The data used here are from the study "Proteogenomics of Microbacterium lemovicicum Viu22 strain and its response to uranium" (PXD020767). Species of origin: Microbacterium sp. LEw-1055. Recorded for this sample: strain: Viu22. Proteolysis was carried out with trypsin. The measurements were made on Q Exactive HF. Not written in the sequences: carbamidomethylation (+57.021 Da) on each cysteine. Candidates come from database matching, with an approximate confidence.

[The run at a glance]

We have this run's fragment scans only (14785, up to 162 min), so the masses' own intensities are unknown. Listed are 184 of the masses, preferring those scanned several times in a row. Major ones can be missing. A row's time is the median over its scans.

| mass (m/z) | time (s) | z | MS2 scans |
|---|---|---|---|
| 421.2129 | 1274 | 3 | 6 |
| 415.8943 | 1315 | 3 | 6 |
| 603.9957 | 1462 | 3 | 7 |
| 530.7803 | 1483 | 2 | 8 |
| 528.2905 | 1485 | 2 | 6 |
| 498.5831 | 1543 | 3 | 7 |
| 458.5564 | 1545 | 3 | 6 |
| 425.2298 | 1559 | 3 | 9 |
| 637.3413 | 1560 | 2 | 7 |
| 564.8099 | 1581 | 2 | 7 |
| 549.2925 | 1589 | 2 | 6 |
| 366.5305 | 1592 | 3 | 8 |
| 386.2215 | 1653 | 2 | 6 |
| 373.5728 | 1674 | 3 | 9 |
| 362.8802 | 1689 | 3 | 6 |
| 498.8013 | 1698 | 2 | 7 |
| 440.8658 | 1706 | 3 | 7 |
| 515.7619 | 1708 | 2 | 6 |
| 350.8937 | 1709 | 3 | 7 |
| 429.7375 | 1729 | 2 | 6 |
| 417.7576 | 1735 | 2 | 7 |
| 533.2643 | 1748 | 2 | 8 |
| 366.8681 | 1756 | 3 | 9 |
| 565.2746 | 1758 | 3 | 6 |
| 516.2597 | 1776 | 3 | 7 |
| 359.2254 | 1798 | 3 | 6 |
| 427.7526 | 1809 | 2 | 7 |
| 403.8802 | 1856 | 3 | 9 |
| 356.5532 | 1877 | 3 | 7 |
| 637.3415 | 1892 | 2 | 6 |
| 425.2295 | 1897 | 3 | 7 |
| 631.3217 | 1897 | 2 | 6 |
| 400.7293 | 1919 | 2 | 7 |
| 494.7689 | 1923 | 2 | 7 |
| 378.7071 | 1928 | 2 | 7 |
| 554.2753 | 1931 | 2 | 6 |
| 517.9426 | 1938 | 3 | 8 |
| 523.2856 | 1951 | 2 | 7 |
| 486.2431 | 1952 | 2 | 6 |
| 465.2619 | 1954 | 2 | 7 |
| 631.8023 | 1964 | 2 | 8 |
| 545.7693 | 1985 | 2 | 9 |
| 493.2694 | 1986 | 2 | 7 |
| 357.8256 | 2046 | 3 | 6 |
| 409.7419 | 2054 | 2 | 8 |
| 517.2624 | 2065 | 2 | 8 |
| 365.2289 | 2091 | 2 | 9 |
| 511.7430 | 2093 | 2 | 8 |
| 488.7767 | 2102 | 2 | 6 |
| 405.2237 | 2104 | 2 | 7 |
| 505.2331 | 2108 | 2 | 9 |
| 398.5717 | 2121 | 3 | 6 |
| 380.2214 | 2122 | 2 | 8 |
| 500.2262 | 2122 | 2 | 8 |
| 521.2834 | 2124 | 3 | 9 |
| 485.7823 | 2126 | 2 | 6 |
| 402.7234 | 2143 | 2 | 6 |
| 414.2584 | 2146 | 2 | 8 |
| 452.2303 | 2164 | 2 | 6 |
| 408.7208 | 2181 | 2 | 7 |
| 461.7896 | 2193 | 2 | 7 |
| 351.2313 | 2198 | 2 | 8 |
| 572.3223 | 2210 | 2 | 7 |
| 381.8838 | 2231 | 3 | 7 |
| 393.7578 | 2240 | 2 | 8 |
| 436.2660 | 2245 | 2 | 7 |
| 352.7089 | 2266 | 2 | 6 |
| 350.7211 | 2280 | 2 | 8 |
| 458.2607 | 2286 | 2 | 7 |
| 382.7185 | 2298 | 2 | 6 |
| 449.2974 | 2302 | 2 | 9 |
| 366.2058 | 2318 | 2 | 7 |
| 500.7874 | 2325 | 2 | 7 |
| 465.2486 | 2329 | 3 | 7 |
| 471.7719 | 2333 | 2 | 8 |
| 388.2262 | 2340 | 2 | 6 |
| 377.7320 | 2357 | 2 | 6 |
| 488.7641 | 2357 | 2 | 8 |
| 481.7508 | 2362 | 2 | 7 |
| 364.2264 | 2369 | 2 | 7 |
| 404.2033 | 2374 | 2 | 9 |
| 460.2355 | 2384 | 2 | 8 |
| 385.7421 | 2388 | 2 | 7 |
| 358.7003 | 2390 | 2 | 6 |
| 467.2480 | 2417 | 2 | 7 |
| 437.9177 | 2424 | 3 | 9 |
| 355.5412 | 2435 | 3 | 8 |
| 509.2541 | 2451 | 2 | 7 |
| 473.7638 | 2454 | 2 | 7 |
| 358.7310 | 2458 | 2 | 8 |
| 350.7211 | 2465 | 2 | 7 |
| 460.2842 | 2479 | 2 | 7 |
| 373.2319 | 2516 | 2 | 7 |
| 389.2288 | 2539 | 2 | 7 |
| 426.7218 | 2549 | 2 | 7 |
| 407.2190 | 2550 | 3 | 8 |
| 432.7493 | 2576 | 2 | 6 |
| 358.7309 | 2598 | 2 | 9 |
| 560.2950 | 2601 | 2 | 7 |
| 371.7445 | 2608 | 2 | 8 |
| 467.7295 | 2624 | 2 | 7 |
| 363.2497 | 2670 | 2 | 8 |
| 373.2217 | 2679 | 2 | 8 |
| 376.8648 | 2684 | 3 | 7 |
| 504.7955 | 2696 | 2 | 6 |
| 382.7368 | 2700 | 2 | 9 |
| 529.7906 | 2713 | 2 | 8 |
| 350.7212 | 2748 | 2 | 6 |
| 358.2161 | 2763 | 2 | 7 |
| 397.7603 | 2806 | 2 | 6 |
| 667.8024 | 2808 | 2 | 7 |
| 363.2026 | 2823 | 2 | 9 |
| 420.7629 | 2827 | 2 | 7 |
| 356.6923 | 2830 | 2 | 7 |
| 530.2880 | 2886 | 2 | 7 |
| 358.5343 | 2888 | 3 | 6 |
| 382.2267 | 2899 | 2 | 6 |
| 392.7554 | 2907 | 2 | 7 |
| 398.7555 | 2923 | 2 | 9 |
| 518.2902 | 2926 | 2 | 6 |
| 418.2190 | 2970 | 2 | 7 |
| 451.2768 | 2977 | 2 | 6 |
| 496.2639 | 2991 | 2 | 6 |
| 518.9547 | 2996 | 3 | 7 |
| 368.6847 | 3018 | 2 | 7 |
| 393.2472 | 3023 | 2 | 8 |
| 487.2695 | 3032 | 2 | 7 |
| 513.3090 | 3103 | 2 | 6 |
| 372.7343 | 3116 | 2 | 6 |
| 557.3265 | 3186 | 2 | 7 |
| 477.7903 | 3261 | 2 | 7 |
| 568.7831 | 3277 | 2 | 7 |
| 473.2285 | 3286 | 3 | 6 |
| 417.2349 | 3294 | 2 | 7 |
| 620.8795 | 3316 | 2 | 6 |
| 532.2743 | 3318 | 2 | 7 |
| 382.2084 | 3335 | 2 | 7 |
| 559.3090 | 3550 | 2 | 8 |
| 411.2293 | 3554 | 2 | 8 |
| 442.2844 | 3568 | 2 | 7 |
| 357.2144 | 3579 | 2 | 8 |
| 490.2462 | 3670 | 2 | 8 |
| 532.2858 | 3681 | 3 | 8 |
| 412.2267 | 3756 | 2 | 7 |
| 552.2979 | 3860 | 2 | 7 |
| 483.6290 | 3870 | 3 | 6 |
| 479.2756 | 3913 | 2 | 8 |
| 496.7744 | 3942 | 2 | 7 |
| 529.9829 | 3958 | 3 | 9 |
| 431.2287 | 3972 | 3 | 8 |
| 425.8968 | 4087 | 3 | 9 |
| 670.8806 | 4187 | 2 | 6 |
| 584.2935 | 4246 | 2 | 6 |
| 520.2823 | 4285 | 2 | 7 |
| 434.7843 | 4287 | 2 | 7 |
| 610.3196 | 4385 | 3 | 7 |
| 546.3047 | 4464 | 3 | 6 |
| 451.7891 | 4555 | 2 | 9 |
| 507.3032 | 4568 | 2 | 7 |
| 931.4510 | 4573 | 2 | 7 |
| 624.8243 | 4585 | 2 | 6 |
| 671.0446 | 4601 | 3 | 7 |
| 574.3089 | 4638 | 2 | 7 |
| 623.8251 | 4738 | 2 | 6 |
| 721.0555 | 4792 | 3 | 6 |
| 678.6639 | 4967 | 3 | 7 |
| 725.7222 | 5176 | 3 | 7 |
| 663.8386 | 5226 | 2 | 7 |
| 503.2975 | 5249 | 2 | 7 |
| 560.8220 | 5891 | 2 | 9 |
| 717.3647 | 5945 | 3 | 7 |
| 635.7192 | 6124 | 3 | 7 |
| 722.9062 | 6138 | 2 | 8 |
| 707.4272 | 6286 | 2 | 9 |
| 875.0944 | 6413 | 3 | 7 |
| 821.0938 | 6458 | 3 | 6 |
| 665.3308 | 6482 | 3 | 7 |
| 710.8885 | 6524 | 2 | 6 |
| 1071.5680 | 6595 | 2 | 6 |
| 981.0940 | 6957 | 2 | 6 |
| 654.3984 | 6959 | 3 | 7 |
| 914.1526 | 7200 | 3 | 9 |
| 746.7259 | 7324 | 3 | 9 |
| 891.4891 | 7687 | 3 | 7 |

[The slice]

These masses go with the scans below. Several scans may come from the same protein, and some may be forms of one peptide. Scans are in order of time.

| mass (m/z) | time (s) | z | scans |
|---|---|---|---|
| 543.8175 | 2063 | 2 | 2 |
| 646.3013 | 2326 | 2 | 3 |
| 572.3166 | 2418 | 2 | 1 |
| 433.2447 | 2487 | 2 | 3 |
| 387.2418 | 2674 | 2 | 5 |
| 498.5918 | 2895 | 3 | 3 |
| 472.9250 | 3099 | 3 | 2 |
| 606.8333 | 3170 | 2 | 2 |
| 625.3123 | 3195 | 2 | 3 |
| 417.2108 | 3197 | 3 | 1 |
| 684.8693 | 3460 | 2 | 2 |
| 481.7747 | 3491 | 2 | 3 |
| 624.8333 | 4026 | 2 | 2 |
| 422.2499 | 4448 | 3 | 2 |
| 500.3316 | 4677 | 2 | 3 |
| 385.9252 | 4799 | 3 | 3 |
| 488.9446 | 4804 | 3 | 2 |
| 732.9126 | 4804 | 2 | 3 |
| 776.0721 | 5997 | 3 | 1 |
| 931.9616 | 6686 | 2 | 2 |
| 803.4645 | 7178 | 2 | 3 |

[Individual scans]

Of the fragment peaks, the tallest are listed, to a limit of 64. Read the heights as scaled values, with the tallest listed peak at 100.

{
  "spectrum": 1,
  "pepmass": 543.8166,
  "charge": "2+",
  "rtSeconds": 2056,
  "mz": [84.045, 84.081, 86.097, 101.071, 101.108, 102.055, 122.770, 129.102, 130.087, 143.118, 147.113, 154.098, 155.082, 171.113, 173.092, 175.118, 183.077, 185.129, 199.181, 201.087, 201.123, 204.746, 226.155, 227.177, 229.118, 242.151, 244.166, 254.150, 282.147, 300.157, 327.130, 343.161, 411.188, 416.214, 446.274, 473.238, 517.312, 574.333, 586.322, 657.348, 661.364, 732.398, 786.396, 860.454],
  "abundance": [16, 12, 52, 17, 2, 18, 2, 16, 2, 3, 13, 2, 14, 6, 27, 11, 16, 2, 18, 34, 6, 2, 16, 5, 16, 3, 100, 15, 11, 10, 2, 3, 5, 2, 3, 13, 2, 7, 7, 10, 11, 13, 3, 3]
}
Putative peptide: LLQASGATVAR - firm
Annotation: imm(L/I) at 86.097 | a2 at 199.181 | imm(Q) at 101.071 | imm(Q-NH3) at 84.045 | y8 at 732.398 | y7 at 661.364 | y1 at 175.118 | y6 at 574.333 | b2 at 227.177 | y4 at 446.274 | y9 at 860.454 | y5 at 517.312
Likely also present: EAVEALGGDPK, charge 2, m/z 543.28; its peaks: y1 at 147.113 | b2 at 201.087 | y2 at 244.166 | b3 at 300.157 | y4 at 416.214 | y5 at 473.238 | y6 at 586.322 | y8 at 786.396

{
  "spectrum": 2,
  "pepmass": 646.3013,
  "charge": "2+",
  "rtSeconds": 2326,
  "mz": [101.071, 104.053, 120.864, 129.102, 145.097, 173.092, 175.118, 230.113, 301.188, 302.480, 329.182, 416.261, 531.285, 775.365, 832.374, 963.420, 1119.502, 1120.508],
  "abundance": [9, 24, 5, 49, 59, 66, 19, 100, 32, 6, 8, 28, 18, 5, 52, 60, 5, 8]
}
Putative peptide: TAGVMGEDDAVAR - firm
Annotation: b3 at 230.113 | b2 at 173.092 | y9 at 963.420 | a2 at 145.097 | y8 at 832.374 | a4 at 301.188 | y4 at 416.261 | imm(M) at 104.053 | y1 at 175.118 | y5 at 531.285 | b4 at 329.182 | y11 at 1119.502 | y7 at 775.365

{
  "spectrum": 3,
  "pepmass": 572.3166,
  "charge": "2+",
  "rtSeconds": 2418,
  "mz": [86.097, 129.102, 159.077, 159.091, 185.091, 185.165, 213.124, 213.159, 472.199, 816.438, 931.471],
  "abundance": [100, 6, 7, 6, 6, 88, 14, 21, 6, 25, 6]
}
Putative peptide: VIDPSTGEVVK - tentative
Annotation: imm(L/I) at 86.097 | a2 at 185.165 | y8 at 816.438 | b2 at 213.159 | int(TG) at 159.077 | y1-H2O at 129.102 | int(PS) at 185.091 | y9 at 931.471

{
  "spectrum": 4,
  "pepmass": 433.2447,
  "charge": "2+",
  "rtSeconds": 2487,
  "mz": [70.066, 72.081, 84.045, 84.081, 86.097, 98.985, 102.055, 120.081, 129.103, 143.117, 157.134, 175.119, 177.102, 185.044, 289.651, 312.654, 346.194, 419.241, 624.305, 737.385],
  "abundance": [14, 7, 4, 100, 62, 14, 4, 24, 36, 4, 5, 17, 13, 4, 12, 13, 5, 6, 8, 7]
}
Putative peptide: no reliable match

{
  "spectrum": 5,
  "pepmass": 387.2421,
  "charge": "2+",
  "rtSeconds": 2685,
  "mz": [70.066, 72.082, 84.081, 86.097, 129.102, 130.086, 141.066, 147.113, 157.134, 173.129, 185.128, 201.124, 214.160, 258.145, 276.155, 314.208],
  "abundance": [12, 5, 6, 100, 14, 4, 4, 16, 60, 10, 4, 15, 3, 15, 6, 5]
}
Putative peptide: not identified

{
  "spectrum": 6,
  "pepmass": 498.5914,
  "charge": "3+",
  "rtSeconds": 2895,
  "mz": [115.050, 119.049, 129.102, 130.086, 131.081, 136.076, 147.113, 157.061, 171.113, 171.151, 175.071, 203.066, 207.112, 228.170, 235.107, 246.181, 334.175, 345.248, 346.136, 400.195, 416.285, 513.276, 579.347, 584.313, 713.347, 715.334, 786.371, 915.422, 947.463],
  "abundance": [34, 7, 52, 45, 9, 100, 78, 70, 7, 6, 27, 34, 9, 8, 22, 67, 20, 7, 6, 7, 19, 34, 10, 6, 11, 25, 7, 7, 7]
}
Putative peptide: SDIRQDAEYAVVK - firm
Annotation: imm(Y) at 136.076 | y1 at 147.113 | y2 at 246.181 | y1-H2O at 129.102 | y1-NH3 at 130.086 | b2 at 203.066 | int(DIRQ) at 513.276 | a2 at 175.071 | b6 at 715.334 | int(YA) at 235.107 | int(YAV) at 334.175 | y4 at 416.285 | y5 at 579.347 | int(YA-CO) at 207.112 | y2-H2O at 228.170 | b7 at 786.371 | int(AV) at 171.113 | y3 at 345.248 | int(RQD) at 400.195

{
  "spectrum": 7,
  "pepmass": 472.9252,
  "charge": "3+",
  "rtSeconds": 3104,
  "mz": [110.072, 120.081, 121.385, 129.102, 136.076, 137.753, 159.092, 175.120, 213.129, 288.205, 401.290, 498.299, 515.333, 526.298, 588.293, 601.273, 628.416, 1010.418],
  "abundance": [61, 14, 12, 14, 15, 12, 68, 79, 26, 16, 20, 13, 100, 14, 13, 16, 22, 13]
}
Putative peptide: GYHTAASTLNLIR - tentative / GYHTAASTINLIR - tentative
Leucine and isoleucine cannot be told apart here.
Annotation, taking the likeliest candidate: y4 at 515.333 | y1 at 175.120 | imm(H) at 110.072 | y5 at 628.416 | y3 at 401.290 | b6 at 601.273 | y2 at 288.205 | imm(Y) at 136.076 | y4-NH3 at 498.299

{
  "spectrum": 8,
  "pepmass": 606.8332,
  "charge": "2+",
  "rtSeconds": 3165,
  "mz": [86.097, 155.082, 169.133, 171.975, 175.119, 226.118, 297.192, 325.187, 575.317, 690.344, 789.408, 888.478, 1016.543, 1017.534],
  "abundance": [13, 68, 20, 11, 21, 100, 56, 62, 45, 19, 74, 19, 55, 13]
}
Putative peptide: VPGAVVDETGLR - firm
Annotation: int(PGA) at 226.118 | y7 at 789.408 | int(PG) at 155.082 | b4 at 325.187 | a4 at 297.192 | y10 at 1016.543 | y5 at 575.317 | y1 at 175.119 | a2 at 169.133 | y8 at 888.478 | y6 at 690.344 | imm(L/I) at 86.097

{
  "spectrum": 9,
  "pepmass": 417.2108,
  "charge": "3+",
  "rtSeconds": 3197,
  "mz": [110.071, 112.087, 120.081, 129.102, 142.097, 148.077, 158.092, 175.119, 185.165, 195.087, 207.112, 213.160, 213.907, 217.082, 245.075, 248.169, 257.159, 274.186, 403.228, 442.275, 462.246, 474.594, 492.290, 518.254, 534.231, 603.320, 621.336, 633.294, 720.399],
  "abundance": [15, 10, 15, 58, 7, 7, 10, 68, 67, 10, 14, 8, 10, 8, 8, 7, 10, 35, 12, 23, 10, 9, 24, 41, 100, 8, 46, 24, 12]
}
Putative peptide: RFDDVVDEVR - firm
Annotation: b4 at 534.231 | y1 at 175.119 | y4 at 518.254 | y2 at 274.186 | b5 at 633.294 | imm(F) at 120.081 | y3 at 403.228 | y1-NH3 at 158.092 | imm(R-NH3) at 112.087 | y2-NH3 at 257.159 | int(DE-CO) at 217.082 | int(DE) at 245.075

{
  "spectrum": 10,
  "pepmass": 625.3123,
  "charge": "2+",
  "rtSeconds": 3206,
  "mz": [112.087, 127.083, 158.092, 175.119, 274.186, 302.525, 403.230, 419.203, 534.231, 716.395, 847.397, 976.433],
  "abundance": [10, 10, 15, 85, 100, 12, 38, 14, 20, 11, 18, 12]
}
The same neutral mass as scan 9, at another charge and at about the same time. The peaks in common include that scan's b4, y1, y2 and y3.
Putative peptide: RFDDVVDEVR - firm
Annotation: y2 at 274.186 | y1 at 175.119 | y3 at 403.230 | b4 at 534.231 | b7 at 847.397 | y1-NH3 at 158.092 | b3 at 419.203 | b8 at 976.433 | y6 at 716.395 | imm(R-NH3) at 112.087

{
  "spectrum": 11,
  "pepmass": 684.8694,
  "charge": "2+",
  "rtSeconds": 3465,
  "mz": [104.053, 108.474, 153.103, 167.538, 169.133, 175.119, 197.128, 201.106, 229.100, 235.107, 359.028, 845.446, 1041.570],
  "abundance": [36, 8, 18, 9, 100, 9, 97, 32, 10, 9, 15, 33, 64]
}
Putative peptide: VPMPVIQQETAR - good
Annotation: a2 at 169.133 | b2 at 197.128 | y9 at 1041.570 | imm(M) at 104.053 | y7 at 845.446 | int(PM-CO) at 201.106 | int(PM) at 229.100 | y1 at 175.119

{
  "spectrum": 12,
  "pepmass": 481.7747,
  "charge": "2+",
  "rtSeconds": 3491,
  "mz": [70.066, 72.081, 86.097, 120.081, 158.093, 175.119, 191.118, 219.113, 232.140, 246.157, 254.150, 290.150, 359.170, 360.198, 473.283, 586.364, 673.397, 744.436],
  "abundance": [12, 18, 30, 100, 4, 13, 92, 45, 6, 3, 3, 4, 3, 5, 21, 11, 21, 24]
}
Putative peptide: AFASIIQGR - firm
Annotation: imm(F) at 120.081 | a2 at 191.118 | b2 at 219.113 | imm(L/I) at 86.097 | y7 at 744.436 | y6 at 673.397 | y4 at 473.283 | y1 at 175.119 | y5 at 586.364 | y2 at 232.140 | y3 at 360.198 | y1-NH3 at 158.093 | b3 at 290.150 | b4-H2O at 359.170

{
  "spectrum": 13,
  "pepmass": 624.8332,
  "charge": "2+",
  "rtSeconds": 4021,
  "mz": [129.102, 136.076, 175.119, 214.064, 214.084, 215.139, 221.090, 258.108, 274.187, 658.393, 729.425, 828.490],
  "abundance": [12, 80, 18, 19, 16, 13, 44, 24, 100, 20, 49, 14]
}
Putative peptide: YGEAVAVGLDVR - firm
Annotation: y2 at 274.187 | imm(Y) at 136.076 | y7 at 729.425 | b2 at 221.090 | int(GEA) at 258.108 | y6 at 658.393 | y1 at 175.119 | y8 at 828.490

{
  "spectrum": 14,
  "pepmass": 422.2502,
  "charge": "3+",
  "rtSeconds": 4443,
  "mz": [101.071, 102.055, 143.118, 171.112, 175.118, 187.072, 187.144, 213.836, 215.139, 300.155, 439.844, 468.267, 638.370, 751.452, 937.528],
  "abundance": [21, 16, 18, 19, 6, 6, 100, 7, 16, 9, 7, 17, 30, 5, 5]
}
Putative peptide: TLLGEIGLGHVR - firm
Annotation: a2 at 187.144 | y6 at 638.370 | int(LG) at 171.112 | int(LG-CO) at 143.118 | y4 at 468.267 | b2 at 215.139 | imm(E) at 102.055 | int(LGE) at 300.155 | int(GE) at 187.072 | y1 at 175.118 | y7 at 751.452 | y9 at 937.528

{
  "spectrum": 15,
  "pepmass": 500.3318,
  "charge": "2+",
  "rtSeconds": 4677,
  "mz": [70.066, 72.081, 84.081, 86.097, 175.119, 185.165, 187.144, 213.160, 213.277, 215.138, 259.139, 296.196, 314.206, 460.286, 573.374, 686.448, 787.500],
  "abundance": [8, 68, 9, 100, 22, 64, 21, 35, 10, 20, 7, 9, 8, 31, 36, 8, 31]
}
Putative peptide: VLTLIIATR - firm
Annotation: imm(L/I) at 86.097 | imm(V) at 72.081 | a2 at 185.165 | y5 at 573.374 | b2 at 213.160 | y7 at 787.500 | y4 at 460.286 | y1 at 175.119 | int(LT-CO) at 187.144 | int(LT) at 215.138 | b3-H2O at 296.196 | b3 at 314.206 | y6 at 686.448 | y2-NH3 at 259.139

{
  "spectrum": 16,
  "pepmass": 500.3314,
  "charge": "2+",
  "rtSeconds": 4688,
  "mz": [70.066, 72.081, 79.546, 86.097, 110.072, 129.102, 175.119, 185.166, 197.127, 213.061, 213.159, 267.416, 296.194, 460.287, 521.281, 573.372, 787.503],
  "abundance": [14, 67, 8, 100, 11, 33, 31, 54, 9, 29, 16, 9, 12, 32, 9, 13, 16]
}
Same precursor as scan 15 and at about the same time. Recurring here: scan 15's b2, y1, y4, y5 and y7.
Putative peptide: VLTLIIATR - firm
Annotation: imm(L/I) at 86.097 | imm(V) at 72.081 | a2 at 185.166 | y4 at 460.287 | y1 at 175.119 | b2 at 213.159 | y7 at 787.503 | y5 at 573.372 | b3-H2O at 296.194

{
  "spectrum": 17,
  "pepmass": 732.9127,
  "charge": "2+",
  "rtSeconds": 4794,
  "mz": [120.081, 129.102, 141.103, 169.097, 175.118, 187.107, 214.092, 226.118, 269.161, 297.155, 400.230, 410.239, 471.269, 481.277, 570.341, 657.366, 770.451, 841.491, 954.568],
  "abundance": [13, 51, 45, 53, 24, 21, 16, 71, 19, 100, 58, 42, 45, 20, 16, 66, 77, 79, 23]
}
Putative peptide: DVPAGALALSVAPQR - firm
Annotation: int(APQ) at 297.155 | y8 at 841.491 | y7 at 770.451 | int(PQ) at 226.118 | y6 at 657.366 | y3 at 400.230 | int(PA) at 169.097 | int(PA-CO) at 141.103 | y4 at 471.269 | int(PAGAL) at 410.239 | y1 at 175.118 | y9 at 954.568 | a2 at 187.107 | int(PAGALA) at 481.277 | y5 at 570.341

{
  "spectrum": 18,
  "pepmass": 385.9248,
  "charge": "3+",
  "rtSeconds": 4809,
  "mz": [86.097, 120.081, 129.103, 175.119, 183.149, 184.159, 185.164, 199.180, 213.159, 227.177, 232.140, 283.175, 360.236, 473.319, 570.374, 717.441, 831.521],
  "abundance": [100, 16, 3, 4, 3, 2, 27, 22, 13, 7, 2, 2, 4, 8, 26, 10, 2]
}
Putative peptide: IVLIFPLKGR - firm
Annotation: imm(L/I) at 86.097 | a2 at 185.164 | y5 at 570.374 | int(LI-CO) at 199.180 | imm(F) at 120.081 | b2 at 213.159 | y6 at 717.441 | y4 at 473.319 | int(LI) at 227.177 | y3 at 360.236 | y1 at 175.119 | y2 at 232.140

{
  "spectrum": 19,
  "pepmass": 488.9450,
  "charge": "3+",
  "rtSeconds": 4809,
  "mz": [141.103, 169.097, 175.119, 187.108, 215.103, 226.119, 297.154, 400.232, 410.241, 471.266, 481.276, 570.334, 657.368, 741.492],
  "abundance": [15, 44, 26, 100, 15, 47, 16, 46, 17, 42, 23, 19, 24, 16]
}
The same neutral mass as scan 17, in a different charge state and at about the same time. Recurring here: scan 17's y1, y3, y4, y5 and y6.
Putative peptide: DVPAGALALSVAPQR - good
Annotation: a2 at 187.108 | int(PQ) at 226.119 | y3 at 400.232 | int(PA) at 169.097 | y4 at 471.266 | y1 at 175.119 | y6 at 657.368 | int(PAGALA) at 481.276 | y5 at 570.334 | int(PAGAL) at 410.241 | int(APQ) at 297.154 | int(PA-CO) at 141.103 | b2 at 215.103

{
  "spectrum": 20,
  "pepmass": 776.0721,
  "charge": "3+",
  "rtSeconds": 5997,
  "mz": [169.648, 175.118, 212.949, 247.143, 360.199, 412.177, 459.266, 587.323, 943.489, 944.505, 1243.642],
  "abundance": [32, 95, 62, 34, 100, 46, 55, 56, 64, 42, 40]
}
Putative peptide: AGTEAVGVVDAIGSGVENLQVGQR - good
Annotation: y3 at 360.199 | y1 at 175.118 | y8 at 943.489 | y5 at 587.323 | y4 at 459.266 | b5-H2O at 412.177 | y12 at 1243.642

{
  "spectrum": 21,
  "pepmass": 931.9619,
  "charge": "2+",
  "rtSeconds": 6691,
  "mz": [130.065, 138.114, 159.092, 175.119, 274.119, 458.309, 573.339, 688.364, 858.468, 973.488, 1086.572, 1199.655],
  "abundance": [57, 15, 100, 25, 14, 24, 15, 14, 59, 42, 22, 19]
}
Putative peptide: WSSTSDLIDGIDDLAVR - firm
Annotation: imm(W) at 159.092 | y8 at 858.468 | y9 at 973.488 | y1 at 175.119 | y4 at 458.309 | y10 at 1086.572 | y11 at 1199.655 | y5 at 573.339 | y6 at 688.364 | b2 at 274.119

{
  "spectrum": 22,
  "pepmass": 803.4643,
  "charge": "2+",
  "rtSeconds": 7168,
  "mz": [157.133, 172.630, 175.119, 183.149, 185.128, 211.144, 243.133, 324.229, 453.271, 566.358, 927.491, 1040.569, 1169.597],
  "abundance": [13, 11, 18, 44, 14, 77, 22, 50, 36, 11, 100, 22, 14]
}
Putative peptide: LPLLELPAELAAEAR - good
Annotation: y9 at 927.491 | b2 at 211.144 | b3 at 324.229 | a2 at 183.149 | int(PLLE) at 453.271 | y10 at 1040.569 | int(LE) at 243.133 | y1 at 175.119 | int(LA) at 185.128 | int(LA-CO) at 157.133 | b5 at 566.358

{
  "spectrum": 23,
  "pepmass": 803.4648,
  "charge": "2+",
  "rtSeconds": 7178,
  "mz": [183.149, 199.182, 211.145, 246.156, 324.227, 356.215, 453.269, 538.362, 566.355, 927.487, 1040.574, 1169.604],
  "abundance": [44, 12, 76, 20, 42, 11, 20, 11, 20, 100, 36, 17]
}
Same precursor as scan 22 and at about the same time. Shared peaks include that scan's b2, b3, b5, y9 and y10.
Putative peptide: LPLLELPAELAAEAR - good
Annotation: y9 at 927.487 | b2 at 211.145 | a2 at 183.149 | b3 at 324.227 | y10 at 1040.574 | int(PLLE) at 453.269 | y2 at 246.156 | b5 at 566.355 | y11 at 1169.604 | a5 at 538.362 | int(LLE) at 356.215

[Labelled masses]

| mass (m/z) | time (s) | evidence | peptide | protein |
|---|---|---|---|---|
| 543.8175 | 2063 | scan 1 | LLQASGATVAR | - |
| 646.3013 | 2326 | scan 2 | TAGVMGEDDAVAR | - |
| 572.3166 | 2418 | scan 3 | VIDPSTGEVVK (uncertain) | - |
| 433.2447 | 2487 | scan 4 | unknown | - |
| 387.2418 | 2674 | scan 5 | unknown | - |
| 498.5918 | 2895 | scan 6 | SDIRQDAEYAVVK | - |
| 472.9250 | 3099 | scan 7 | GYHTAASTLNLIR (I or L uncertain) | 3-deoxy-7-phosphoheptulonate synthase class II (A0ACD4B9R7) |
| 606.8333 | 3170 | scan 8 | VPGAVVDETGLR | - |
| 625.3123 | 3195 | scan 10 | RFDDVVDEVR | 3-deoxy-7-phosphoheptulonate synthase class II (A0ACD4B9R7) |
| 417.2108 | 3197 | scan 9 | RFDDVVDEVR | 3-deoxy-7-phosphoheptulonate synthase class II (A0ACD4B9R7) |
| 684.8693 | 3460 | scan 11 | VPMPVIQQETAR | - |
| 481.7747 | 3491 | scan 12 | AFASIIQGR | - |
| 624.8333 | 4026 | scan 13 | YGEAVAVGLDVR | - |
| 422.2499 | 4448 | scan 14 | TLLGEIGLGHVR | - |
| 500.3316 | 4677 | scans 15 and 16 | VLTLIIATR | - |
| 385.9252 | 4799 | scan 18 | IVLIFPLKGR | - |
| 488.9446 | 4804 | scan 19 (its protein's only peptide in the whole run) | DVPAGALALSVAPQR | glmU (rests on one peptide) |
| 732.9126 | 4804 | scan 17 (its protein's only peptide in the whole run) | DVPAGALALSVAPQR | glmU (rests on one peptide) |
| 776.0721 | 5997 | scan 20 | AGTEAVGVVDAIGSGVENLQVGQR | - |
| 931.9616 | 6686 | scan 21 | WSSTSDLIDGIDDLAVR | - |
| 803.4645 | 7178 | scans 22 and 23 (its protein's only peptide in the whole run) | LPLLELPAELAAEAR | Putative iron/ascorbate dependent oxidoreductase (A0A4Y3QI35) (rests on one peptide) |

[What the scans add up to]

- Scans 7, 9 and 10: 2 peptides of 3-deoxy-7-phosphoheptulonate synthase class II (NMQ05_07105, A0ACD4B9R7, Microbacterium maritypicum). These scans cover residues 159-171 and 366-375 of its 446 residues.